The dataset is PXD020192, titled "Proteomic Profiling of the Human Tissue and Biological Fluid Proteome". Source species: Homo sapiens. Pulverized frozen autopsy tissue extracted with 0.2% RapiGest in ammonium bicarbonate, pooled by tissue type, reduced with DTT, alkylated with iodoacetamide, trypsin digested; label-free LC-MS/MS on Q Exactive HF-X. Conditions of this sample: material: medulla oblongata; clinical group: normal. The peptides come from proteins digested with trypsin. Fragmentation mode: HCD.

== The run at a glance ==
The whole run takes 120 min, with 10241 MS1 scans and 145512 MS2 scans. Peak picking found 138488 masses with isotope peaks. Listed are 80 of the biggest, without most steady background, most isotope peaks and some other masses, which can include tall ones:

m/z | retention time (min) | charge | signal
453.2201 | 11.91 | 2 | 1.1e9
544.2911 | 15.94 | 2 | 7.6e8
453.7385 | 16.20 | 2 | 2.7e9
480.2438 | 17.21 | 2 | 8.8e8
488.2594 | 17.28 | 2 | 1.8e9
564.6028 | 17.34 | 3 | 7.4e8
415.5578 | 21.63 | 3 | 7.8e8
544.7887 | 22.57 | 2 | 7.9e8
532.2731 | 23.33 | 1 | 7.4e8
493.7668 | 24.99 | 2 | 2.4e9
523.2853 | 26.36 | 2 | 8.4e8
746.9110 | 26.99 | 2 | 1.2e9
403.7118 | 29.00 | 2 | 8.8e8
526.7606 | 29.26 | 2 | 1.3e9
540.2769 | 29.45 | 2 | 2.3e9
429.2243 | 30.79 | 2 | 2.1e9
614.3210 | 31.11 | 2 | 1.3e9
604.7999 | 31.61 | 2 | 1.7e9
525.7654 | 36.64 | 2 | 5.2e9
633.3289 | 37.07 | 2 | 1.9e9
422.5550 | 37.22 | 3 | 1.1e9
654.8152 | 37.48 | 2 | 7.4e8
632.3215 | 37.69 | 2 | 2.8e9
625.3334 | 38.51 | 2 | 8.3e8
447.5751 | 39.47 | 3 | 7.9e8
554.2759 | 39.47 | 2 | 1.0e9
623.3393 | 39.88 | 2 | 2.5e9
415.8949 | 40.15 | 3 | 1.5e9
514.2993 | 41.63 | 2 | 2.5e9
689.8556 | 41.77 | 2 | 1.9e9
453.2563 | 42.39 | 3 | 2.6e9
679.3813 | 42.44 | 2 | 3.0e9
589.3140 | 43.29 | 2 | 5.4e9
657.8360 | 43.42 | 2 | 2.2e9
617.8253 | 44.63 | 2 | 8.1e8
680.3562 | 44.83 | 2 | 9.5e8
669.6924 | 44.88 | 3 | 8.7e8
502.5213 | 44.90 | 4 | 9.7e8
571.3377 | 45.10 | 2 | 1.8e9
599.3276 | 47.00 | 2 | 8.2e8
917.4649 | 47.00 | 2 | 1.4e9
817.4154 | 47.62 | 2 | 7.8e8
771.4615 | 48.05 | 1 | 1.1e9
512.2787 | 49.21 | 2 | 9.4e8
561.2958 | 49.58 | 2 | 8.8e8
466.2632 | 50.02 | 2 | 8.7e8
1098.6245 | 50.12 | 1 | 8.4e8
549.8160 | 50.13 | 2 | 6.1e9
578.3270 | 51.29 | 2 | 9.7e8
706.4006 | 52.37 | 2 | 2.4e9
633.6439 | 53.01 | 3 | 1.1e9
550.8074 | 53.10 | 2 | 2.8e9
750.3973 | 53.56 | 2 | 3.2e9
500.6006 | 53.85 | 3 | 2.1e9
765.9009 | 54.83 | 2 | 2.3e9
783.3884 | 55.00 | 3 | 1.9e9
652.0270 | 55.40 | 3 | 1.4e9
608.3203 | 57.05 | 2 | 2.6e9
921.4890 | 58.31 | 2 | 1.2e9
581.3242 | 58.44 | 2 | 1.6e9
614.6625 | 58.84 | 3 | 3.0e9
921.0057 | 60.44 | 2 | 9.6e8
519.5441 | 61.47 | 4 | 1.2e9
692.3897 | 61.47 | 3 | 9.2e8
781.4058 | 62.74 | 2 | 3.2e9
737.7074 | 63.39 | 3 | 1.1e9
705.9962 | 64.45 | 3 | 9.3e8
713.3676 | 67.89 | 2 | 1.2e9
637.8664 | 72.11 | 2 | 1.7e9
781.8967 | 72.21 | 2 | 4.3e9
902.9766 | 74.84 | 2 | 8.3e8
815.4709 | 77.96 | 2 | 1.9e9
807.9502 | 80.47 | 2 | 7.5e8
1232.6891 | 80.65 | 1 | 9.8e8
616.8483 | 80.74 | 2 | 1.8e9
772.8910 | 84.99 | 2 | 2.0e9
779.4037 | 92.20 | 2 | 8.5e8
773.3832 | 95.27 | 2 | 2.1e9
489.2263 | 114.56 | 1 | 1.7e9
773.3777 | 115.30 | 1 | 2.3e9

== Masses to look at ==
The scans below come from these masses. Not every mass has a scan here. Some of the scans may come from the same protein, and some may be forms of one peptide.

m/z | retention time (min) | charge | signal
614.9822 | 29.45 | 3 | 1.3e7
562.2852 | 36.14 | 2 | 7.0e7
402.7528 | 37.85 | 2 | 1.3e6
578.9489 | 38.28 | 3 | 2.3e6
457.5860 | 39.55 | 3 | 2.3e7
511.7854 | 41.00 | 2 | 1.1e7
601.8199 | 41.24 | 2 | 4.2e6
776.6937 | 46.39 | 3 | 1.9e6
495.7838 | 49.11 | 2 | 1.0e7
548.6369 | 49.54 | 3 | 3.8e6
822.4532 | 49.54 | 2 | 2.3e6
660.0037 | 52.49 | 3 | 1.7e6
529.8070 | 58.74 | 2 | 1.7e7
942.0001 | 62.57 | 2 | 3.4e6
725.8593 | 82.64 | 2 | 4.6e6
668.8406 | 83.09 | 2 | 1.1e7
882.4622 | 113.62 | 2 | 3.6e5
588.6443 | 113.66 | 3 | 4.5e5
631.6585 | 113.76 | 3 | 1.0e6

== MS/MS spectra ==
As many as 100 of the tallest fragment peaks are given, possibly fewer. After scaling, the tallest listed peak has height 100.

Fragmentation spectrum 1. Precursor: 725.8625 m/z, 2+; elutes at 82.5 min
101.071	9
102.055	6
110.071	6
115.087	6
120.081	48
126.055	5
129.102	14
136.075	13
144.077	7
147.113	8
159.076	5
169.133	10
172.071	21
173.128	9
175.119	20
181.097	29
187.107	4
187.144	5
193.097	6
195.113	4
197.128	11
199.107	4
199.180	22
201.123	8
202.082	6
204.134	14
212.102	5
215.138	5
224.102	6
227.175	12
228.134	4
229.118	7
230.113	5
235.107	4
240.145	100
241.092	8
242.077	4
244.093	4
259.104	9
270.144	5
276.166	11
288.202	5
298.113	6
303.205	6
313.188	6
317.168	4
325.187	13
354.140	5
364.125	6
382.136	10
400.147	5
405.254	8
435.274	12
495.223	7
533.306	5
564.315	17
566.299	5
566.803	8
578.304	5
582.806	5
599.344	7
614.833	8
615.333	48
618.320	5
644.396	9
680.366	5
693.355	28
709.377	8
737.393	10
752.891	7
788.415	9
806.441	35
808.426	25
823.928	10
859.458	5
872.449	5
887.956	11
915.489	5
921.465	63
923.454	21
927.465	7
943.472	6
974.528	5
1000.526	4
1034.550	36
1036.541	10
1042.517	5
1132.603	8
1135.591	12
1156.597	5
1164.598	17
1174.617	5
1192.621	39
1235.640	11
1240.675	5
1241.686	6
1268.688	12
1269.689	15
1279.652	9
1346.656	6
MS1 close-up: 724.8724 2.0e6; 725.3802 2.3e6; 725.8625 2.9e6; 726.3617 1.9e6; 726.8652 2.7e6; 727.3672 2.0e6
Putative peptide: NGSGTLDLEEFLR
How sure: 99%
Labelled peaks: 102.055 imm E, 120.081 imm F, 144.077 a2+, 172.071 b2+, 175.119 y1+, 202.082 internal GSG, 241.092 b3-H2O+, 242.077 b3-NH3+, 259.104 b3+, 288.202 y2+, 298.113 b4-H2O+, 400.147 b5-NH3+, 435.274 y3+, 564.315 y4+, 693.355 y5+, 806.441 y6+, 921.465 y7+, 1034.550 y8+, 1135.591 y9+, 1174.617 y10-H2O+, 1192.621 y10+, 1279.652 y11+

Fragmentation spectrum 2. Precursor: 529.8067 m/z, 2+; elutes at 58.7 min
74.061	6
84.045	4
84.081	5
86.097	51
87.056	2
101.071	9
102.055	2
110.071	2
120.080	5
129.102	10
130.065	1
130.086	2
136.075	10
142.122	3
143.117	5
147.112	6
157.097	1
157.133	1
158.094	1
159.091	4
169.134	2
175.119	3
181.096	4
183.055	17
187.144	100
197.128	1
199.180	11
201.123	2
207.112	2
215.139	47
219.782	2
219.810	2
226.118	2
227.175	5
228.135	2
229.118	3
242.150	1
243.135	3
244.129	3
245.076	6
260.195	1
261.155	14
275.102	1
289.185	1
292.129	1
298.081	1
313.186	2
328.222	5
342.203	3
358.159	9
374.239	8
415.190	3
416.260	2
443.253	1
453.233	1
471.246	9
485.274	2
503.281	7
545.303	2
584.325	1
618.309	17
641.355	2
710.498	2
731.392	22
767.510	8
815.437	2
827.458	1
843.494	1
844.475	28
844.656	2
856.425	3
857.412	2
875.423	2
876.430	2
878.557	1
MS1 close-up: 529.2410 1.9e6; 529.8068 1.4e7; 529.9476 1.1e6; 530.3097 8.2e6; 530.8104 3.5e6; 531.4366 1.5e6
Putative peptide: TLLIDELNK
How sure: 99%
Labelled peaks: 74.061 a1+, 84.045 imm E-H2O, 84.081 imm K-NH3, 86.097 imm L/I, 87.056 imm N, 102.055 imm E, 129.102 y1-H2O+, 130.086 y1-NH3+, 147.112 y1+, 187.144 a2+, 197.128 b2-H2O+, 199.180 internal LL-CO, 201.123 internal ID-CO, 215.139 b2+, 227.175 internal LL, 228.135 internal LN, 229.118 internal ID, 243.135 internal EL, 244.129 y2-NH3+, 245.076 internal DE, 261.155 y2+, 328.222 b3+, 342.203 internal LID, 358.159 internal IDE, 374.239 y3+, 471.246 internal LIDE, 485.274 y4-H2O+, 503.281 y4+, 618.309 y5+, 731.392 y6+, 844.475 y7+

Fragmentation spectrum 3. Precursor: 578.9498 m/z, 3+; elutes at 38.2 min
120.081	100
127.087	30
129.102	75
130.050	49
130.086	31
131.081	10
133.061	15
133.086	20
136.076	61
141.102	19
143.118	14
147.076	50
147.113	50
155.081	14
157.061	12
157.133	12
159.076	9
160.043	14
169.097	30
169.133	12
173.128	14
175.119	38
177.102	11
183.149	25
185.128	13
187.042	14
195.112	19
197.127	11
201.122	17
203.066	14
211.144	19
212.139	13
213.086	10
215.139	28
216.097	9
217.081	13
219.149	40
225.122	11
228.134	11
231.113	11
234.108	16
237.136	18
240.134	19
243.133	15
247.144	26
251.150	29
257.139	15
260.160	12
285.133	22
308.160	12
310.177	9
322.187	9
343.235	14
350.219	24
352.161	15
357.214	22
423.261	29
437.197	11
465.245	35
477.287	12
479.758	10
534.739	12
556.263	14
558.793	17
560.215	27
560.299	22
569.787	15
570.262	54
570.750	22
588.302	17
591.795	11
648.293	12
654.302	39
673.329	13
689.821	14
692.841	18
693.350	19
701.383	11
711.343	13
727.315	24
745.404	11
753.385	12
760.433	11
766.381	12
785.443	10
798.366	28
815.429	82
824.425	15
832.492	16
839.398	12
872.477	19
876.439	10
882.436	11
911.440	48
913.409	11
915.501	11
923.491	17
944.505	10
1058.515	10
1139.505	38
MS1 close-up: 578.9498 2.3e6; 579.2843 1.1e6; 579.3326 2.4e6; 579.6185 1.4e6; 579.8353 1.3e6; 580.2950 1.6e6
Putative peptide: LNVHYHC(+57.02)SGAPAAPLQ
How sure: 90%
Labelled peaks: 130.050 y1-NH3+, 136.076 imm Y, 147.076 y1+, 228.134 b2+, 243.133 y2-NH3+, 260.160 y2+, 310.177 b3-NH3+, 357.214 y3+, 534.739 b9++, 570.262 b10++, 654.302 b12++, 689.821 b13++, 1139.505 b10+

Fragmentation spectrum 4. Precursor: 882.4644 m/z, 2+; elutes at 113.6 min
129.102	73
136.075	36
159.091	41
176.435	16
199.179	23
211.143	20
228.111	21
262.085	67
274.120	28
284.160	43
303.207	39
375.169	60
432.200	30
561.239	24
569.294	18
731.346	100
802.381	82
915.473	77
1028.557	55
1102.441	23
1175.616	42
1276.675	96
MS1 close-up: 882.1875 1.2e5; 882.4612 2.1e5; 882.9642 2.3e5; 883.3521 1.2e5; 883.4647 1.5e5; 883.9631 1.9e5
Putative peptide: TC(+57.02)LITFLLAGIEC(+57.02)PR
How sure: 99%
Labelled peaks: 262.085 b2+, 274.120 internal C(+57.02)L, 375.169 b3+, 432.200 y3+, 561.239 y4+, 731.346 y6+, 802.381 y7+, 915.473 y8+, 1028.557 y9+, 1175.616 y10+, 1276.675 y11+

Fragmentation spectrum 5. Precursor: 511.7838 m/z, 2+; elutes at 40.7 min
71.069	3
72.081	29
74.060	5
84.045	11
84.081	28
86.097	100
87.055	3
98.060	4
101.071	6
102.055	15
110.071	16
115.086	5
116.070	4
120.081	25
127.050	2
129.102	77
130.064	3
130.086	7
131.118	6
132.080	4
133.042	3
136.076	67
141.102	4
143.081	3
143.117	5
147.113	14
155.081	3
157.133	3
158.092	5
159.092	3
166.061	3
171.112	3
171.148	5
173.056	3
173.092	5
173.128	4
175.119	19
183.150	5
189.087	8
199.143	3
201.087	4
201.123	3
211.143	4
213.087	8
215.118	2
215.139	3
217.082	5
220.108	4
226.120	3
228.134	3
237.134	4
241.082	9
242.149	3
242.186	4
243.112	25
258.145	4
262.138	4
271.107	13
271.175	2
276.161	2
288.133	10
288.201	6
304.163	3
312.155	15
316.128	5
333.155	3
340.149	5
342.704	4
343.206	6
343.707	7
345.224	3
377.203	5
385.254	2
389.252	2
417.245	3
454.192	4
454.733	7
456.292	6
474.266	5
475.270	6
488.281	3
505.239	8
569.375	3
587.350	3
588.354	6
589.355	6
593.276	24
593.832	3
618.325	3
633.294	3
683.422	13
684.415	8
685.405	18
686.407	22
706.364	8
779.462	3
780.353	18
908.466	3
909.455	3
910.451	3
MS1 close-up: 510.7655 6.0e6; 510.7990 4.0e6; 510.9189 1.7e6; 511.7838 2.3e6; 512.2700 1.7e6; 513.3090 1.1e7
Putative peptide: LKFQGWDK picked at isotope +1
How sure: 70%
Labelled peaks: 84.045 imm Q-NH3, 84.081 imm K-NH3, 86.097 imm L/I, 101.071 imm Q, 120.081 imm F, 129.102 y1-H2O+, 130.086 y1-NH3+, 147.113 y1+, 159.092 imm W, 242.186 b2+, 262.138 y2+, 333.155 internal FQG, 389.252 b3+, 454.733 y7++, 505.239 y4+, 633.294 y5+, 908.466 y7+

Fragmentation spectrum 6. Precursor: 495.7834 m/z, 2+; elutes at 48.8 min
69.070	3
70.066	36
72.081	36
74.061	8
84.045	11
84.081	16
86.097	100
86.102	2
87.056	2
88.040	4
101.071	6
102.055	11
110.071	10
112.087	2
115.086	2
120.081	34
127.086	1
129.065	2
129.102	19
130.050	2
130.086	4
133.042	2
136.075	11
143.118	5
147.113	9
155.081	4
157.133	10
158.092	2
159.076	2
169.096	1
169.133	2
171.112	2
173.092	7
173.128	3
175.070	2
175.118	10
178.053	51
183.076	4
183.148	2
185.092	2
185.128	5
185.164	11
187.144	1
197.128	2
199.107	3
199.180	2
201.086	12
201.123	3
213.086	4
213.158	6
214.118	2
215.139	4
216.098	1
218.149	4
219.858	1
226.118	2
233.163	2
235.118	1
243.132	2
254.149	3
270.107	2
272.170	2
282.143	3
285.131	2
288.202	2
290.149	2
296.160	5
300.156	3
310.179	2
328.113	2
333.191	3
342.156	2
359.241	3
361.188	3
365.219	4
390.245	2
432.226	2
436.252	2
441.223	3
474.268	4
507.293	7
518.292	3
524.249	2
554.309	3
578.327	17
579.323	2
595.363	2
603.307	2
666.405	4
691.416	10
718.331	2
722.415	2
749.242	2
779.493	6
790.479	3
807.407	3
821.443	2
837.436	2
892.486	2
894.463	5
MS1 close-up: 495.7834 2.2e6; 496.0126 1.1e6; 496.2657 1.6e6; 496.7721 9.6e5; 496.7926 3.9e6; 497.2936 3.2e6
Putative peptide: EAVIAAAFAK
How sure: 99%
Labelled peaks: 72.081 imm V, 84.045 imm E-H2O, 84.081 imm K-NH3, 86.097 imm L/I, 102.055 a1+, 120.081 imm F, 129.102 y1-H2O+, 130.086 y1-NH3+, 143.118 internal AV-CO, 147.113 y1+, 157.133 internal IA-CO, 171.112 internal AV, 173.092 a2+, 183.076 b2-H2O+, 185.128 internal IA, 185.164 internal VI-CO, 201.086 b2+, 201.123 y2-NH3+, 213.158 internal VI, 214.118 internal AAA, 218.149 y2+, 254.149 y5++, 282.143 b3-H2O+, 290.149 internal AAF, 300.156 b3+, 361.188 internal AAAF, 365.219 y3+, 436.252 y4+, 507.293 y5+, 578.327 y6+, 691.416 y7+, 790.479 y8+

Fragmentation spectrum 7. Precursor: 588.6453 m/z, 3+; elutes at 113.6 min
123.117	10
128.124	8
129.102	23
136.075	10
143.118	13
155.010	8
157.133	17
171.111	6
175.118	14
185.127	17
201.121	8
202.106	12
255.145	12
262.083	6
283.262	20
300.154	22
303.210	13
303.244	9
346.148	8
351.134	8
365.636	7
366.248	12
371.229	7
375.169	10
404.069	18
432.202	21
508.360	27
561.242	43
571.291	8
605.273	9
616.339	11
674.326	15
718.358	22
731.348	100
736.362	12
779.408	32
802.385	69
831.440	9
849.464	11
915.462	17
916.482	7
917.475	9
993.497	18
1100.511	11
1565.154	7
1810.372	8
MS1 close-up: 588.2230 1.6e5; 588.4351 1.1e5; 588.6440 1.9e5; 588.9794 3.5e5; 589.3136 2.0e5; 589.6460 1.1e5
The same neutral mass as scan 4, in a different charge state and at about the same time. Shared peaks include that scan's b2+, b3+, y3+, y4+, y6+, y7+ and y8+.
Putative peptide: TC(+57.02)LITFLLAGIEC(+57.02)PR
How sure: 99%
Labelled peaks: 143.118 internal GI-CO, 157.133 internal LA-CO, 171.111 internal GI, 175.118 y1+, 185.127 internal LA, 255.145 y2-NH3+, 262.083 b2+, 300.154 internal GIE, 375.169 b3+, 432.202 y3+, 561.242 y4+, 571.291 b5-H2O+, 674.326 y5+, 718.358 b6-H2O+, 731.348 y6+, 736.362 b6+, 802.385 y7+, 831.440 b7-H2O+, 915.462 y8+

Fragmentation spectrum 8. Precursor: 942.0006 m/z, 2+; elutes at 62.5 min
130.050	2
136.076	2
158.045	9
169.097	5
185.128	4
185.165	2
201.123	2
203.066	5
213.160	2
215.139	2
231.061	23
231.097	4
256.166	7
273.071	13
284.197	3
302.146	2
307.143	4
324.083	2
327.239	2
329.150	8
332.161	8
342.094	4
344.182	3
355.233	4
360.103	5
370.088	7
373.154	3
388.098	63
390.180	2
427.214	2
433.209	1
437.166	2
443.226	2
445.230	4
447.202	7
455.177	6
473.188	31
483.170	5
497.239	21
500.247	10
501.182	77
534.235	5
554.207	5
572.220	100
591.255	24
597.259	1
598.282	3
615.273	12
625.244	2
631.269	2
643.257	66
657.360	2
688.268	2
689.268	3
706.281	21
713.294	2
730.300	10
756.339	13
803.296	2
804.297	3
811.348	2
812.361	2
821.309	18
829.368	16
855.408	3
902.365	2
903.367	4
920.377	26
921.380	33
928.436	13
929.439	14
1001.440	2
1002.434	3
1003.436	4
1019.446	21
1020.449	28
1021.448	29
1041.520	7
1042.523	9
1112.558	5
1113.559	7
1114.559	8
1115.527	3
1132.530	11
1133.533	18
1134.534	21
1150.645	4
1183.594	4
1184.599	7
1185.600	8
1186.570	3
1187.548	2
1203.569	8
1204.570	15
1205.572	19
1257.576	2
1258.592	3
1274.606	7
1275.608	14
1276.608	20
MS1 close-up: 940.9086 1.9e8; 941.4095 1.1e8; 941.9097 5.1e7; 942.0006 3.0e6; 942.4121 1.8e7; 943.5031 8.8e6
Putative peptide: QVAAASHFRSTILHESK picked at isotope +1
How sure: 55%
Labelled peaks: 500.247 y4+

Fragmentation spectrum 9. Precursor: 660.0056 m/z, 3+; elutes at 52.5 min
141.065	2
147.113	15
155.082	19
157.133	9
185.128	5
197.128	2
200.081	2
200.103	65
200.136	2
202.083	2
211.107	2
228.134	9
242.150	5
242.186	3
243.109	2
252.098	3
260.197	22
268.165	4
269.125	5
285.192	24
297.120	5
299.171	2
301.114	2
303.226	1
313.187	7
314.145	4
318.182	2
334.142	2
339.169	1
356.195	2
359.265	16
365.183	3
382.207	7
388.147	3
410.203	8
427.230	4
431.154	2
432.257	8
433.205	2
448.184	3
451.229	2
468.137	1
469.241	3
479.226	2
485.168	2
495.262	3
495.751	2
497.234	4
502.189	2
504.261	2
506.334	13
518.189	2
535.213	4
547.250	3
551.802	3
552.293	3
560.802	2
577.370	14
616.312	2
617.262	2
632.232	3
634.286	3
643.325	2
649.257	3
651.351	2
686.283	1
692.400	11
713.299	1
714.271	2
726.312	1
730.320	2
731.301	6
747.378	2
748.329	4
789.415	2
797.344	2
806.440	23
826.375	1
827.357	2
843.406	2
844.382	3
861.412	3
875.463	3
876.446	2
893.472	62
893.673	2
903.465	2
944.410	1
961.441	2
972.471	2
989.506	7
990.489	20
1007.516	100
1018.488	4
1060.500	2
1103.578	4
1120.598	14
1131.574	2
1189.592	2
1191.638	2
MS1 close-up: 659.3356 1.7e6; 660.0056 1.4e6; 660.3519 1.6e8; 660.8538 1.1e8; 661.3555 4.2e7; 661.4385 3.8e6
Putative peptide: KVVLM(+15.99)QC(+57.02)NIESVEEGVK
How sure: 90%
Labelled peaks: 147.113 y1+, 432.257 y4+, 495.262 y9++, 551.802 b9++, 552.293 y10++, 616.312 b10++, 643.325 y6-NH3+, 747.378 y7+, 826.375 y14++, 875.463 b7+, 876.446 y8+, 972.471 b8-NH3+, 989.506 b8+, 1103.578 y10+
Another precursor seems to contribute: AGALNSNDAFVLK, 2+, precursor 660.35. Ions: 200.103 b3+, 260.197 y2+, 313.187 b4+, 359.265 y3+, 692.400 y6+, 961.441 b10+

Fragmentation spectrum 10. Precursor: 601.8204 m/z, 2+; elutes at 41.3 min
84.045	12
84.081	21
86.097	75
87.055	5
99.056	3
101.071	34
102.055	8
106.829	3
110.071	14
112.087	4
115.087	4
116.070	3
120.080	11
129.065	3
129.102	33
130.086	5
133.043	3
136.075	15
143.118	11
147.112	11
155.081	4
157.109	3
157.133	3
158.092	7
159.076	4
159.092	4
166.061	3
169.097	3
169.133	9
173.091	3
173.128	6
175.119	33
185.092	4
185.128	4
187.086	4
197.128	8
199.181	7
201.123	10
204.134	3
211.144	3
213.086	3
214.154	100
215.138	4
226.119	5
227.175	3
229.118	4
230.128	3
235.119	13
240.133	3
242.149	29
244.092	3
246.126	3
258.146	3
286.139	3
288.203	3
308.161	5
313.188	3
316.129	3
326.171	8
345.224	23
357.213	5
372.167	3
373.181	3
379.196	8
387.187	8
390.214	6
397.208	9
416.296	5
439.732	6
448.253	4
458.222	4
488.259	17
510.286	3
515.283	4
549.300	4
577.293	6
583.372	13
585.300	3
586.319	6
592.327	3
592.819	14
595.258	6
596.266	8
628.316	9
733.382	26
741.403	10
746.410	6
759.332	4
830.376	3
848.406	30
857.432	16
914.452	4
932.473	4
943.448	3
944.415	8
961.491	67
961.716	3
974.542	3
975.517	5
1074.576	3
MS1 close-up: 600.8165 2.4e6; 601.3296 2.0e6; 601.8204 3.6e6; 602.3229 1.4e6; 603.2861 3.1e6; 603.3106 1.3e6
Putative peptide: (+57.02)-AIIDGVESVSR
How sure: 85%
Labelled peaks: 84.045 imm E-H2O, 86.097 imm L/I, 101.071 a1+, 102.055 imm E, 112.087 imm R-NH3, 129.065 b1+, 157.109 y1-H2O+, 158.092 y1-NH3+, 175.119 y1+, 199.181 internal II-CO, 201.123 internal ID-CO, 214.154 a2+, 227.175 internal II, 229.118 internal ID, 242.149 b2+, 286.139 internal IDG, 448.253 y4+, 577.293 y5+, 592.819 parent-H2O++, 733.382 y7+, 848.406 y8+, 961.491 y9+, 1074.576 y10+

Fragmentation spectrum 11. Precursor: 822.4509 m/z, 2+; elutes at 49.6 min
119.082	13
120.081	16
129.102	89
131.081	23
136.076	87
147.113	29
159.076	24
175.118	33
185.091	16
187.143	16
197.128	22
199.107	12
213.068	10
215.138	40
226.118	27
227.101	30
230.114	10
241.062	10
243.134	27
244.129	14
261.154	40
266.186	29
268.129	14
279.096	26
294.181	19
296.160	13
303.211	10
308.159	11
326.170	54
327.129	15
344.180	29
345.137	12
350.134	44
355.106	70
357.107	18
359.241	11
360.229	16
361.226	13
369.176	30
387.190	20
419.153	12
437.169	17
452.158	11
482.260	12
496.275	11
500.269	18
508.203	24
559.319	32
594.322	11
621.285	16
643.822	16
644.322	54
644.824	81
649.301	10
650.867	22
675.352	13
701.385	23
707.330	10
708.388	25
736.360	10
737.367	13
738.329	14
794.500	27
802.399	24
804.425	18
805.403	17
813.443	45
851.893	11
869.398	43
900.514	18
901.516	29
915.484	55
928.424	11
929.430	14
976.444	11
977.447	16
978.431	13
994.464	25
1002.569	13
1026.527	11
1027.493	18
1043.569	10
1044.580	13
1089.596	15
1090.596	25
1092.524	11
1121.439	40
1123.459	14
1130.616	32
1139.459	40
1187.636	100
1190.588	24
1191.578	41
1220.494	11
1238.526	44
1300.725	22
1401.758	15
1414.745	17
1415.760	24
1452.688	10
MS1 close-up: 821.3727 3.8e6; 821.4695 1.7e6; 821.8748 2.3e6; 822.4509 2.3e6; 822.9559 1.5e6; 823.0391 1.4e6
Putative peptide: ELTIGSKLQDAEIAR
How sure: 99%
Labelled peaks: 175.118 y1+, 215.138 a2+, 243.134 b2+, 326.170 b3-H2O+, 344.180 b3+, 359.241 y3+, 496.275 b5-H2O+, 559.319 y5+, 594.322 y11++, 650.867 y12++, 701.385 y13++, 802.399 y7+, 813.443 parent-H2O++, 915.484 y8+, 1043.569 y9+, 1044.580 y9+ isotope, 1130.616 y10+, 1187.636 y11+, 1300.725 y12+, 1401.758 y13+

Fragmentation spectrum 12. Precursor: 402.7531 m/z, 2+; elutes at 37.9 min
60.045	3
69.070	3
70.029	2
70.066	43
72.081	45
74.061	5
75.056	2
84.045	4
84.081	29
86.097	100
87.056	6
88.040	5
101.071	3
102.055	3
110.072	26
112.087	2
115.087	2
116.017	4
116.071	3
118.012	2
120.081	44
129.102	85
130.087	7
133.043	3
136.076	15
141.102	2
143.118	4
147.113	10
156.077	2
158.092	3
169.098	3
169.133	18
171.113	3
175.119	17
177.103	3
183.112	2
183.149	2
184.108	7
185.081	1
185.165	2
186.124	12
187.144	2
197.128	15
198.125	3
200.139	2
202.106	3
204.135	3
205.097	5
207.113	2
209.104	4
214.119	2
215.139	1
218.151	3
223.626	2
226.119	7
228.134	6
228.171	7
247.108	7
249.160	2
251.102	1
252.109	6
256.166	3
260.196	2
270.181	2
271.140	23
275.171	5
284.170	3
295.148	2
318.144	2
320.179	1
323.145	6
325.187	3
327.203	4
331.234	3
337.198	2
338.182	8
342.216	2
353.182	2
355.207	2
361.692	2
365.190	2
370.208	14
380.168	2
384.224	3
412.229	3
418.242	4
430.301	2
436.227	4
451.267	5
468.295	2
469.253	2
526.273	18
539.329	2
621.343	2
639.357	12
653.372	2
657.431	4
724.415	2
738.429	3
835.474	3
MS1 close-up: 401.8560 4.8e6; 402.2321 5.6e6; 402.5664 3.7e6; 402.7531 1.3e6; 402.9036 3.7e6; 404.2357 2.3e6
Putative peptide: FGAVVIAK
How sure: 99%
Labelled peaks: 72.081 imm V, 84.081 imm K-NH3, 86.097 imm L/I, 120.081 imm F, 129.102 y1-H2O+, 130.087 y1-NH3+, 147.113 y1+, 177.103 a2+, 200.139 y2-H2O+, 205.097 b2+, 218.151 y2+, 228.134 internal GAV, 270.181 internal AVV, 327.203 internal GAVV, 331.234 y3+, 430.301 y4+, 657.431 y7+

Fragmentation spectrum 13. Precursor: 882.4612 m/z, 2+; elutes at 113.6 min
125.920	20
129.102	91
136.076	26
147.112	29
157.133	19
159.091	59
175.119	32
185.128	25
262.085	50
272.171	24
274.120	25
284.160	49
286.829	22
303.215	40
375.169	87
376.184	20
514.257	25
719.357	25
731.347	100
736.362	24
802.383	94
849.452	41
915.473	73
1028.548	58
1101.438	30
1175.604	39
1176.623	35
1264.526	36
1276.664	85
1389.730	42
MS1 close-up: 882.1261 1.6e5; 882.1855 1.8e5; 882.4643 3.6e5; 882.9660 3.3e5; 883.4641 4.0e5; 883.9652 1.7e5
The same neutral mass as scan 7, at another charge and at about the same time. Recurring here: that scan's b2+, b3+, b6+, y1+, y6+, y7+ and y8+.
Putative peptide: TC(+57.02)LITFLLAGIEC(+57.02)PR
How sure: 99%
Labelled peaks: 157.133 internal LA-CO, 175.119 y1+, 185.128 internal LA, 262.085 b2+, 272.171 y2+, 274.120 internal C(+57.02)L, 375.169 b3+, 731.347 y6+, 736.362 b6+, 802.383 y7+, 849.452 b7+, 915.473 y8+, 1028.548 y9+, 1175.604 y10+, 1276.664 y11+, 1389.730 y12+

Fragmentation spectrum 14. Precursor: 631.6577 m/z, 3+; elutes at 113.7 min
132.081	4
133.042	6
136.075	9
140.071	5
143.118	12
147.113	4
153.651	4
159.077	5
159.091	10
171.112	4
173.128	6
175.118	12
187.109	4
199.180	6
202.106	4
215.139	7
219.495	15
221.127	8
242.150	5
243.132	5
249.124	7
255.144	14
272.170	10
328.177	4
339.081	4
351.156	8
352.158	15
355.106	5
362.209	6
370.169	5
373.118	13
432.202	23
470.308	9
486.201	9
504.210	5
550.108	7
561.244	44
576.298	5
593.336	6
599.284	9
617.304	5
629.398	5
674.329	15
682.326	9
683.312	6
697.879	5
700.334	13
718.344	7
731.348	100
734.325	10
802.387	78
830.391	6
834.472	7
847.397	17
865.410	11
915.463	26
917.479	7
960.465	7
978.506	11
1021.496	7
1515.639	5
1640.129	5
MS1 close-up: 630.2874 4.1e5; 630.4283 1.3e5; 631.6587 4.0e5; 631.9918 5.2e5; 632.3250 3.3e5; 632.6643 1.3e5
Against scan 4, this peptide measures about 129.04 Da heavier. The peaks in common include scan 4's y3+, y4+, y6+, y7+ and y8+. Shifted by that mass: that scan's b3+ to 504.210 (b4+ here).
Putative peptide: ETC(+57.02)LITFLLAGIEC(+57.02)PR
How sure: 99%
Labelled peaks: 133.042 imm C(cam), 143.118 internal GI-CO, 171.112 internal GI, 175.118 y1+, 215.139 internal IT, 221.127 internal TF-CO, 242.150 internal LAG, 243.132 internal IE, 249.124 internal TF, 255.144 y2-NH3+, 272.170 y2+, 362.209 internal ITF, 373.118 b3-H2O+, 432.202 y3+, 486.201 b4-H2O+, 504.210 b4+, 561.244 y4+, 599.284 b5-H2O+, 617.304 b5+, 674.329 y5+, 700.334 b6-H2O+, 718.344 b6+, 731.348 y6+, 802.387 y7+, 847.397 b7-H2O+, 865.410 b7+, 915.463 y8+, 978.506 b8+

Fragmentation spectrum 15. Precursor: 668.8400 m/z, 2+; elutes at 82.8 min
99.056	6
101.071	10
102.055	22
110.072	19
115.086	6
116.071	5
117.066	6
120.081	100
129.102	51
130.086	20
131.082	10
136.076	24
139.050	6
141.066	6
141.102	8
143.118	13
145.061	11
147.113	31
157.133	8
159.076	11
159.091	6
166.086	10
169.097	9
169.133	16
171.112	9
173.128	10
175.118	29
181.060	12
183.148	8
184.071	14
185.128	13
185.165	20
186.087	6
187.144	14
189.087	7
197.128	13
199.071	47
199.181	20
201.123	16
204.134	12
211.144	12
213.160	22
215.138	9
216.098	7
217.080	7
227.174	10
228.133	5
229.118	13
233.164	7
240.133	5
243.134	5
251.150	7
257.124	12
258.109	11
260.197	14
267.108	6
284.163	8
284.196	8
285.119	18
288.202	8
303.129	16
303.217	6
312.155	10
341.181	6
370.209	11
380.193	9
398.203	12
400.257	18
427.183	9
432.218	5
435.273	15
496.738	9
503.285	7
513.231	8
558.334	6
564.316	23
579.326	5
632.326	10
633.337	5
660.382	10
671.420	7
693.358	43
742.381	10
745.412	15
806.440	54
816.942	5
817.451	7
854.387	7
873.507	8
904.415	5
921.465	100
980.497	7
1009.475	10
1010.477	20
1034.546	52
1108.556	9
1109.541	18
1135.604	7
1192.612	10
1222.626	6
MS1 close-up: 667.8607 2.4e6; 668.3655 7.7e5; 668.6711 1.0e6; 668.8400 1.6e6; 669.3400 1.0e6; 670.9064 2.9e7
Compared with scan 1, this peptide measures about 114.04 Da lighter. Shared peaks include that scan's y3+, y4+, y5+, y6+, y7+, y8+, y9+ and y10+. Shifted by that mass: that scan's b3+ to 145.061 (b2+ here).
Putative peptide: GSGTLDLEEFLR
How sure: 99%
Labelled peaks: 102.055 imm E, 117.066 a2+, 120.081 imm F, 145.061 b2+, 175.118 y1+, 184.071 b3-H2O+, 285.119 b4-H2O+, 288.202 y2+, 303.129 b4+, 398.203 b5-H2O+, 435.273 y3+, 513.231 b6-H2O+, 564.316 y4+, 693.358 y5+, 806.440 y6+, 921.465 y7+, 1034.546 y8+, 1135.604 y9+, 1192.612 y10+

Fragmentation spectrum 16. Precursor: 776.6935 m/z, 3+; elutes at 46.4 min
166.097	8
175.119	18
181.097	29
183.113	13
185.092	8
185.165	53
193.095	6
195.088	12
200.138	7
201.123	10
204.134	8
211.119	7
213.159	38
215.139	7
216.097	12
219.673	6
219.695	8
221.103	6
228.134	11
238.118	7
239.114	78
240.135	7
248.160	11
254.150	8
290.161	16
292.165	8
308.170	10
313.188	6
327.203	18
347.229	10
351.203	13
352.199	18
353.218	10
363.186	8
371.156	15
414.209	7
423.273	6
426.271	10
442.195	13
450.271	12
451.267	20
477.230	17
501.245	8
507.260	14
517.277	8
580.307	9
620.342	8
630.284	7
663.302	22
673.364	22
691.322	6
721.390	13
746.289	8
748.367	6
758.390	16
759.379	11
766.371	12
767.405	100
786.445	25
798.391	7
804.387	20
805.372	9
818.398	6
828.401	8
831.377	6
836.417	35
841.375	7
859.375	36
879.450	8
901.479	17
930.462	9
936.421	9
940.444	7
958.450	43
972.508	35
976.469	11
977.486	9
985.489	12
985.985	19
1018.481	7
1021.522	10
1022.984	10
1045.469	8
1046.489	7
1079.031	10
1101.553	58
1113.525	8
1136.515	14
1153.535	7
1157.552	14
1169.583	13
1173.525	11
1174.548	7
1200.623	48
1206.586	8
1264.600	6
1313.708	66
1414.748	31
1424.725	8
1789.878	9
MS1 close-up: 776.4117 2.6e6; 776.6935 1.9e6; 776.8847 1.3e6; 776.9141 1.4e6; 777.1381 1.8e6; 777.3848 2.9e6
Putative peptide: EDDRETLVSQC(+57.02)RDTLC(+57.02)VTK picked at isotope +3
How sure: 55%
Close rivals: EDDRETLVSQ(+0.98)C(+57.02)RDTLC(+57.02)VTK picked at isotope +2 (35%)
Labelled peaks (top candidate): 248.160 y2+, 347.229 y3+, 352.199 y6-H2O++, 507.260 y4+, 620.342 y5+, 721.390 y6+, 746.289 b6+, 818.398 y7-H2O+, 831.377 a7+, 836.417 y7+, 841.375 b7-H2O+, 859.375 b7+, 940.444 b8-H2O+, 958.450 b8+, 1045.469 b9+, 1173.525 b10+

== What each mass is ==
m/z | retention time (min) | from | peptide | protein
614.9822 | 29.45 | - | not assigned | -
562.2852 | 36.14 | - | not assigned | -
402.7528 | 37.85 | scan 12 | FGAVVIAK | PLXNB1
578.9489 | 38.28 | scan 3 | LNVHYHC(+57.02)SGAPAAPLQ | CAMK2G
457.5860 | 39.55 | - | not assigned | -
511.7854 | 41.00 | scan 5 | LKFQGWDK picked at isotope +1 (uncertain) | PTPRZ1, if the peptide is right
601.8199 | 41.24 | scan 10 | (+57.02)-AIIDGVESVSR | PTPRZ1
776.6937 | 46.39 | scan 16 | EDDRETLVSQC(+57.02)RDTLC(+57.02)VTK picked at isotope +3 (uncertain) | ANLN
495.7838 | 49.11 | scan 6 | EAVIAAAFAK | CAPS
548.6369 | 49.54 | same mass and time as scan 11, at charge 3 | ELTIGSKLQDAEIAR | S100A6
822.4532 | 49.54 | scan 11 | ELTIGSKLQDAEIAR | S100A6
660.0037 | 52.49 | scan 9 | KVVLM(+15.99)QC(+57.02)NIESVEEGVK | NRBP1
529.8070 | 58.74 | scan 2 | TLLIDELNK | ANLN
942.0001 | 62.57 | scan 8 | QVAAASHFRSTILHESK picked at isotope +1 (uncertain) | COG1, if the peptide is right
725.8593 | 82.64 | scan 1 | NGSGTLDLEEFLR | CAPS
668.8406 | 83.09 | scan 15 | GSGTLDLEEFLR | CAPS
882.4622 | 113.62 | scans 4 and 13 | TC(+57.02)LITFLLAGIEC(+57.02)PR | SND1
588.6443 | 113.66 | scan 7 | TC(+57.02)LITFLLAGIEC(+57.02)PR | SND1
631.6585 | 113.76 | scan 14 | ETC(+57.02)LITFLLAGIEC(+57.02)PR | SND1

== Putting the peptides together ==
- Scans 1, 6 and 15: 3 peptides of Calcyphosin (CAPS, Q13938). These scans cover residues 158-170 and 181-190 of its 275 residues.
- Scans 2 and 16: 2 peptides of Anillin (ANLN, Q9NQW6). These scans cover residues 771-779 and 1066-1084 of its 1124 residues.
- Scans 4, 7, 13 and 14: 2 peptides of Staphylococcal nuclease domain-containing protein 1 (SND1, Q7KZF4). These scans cover residues 547-562 of its 910 residues.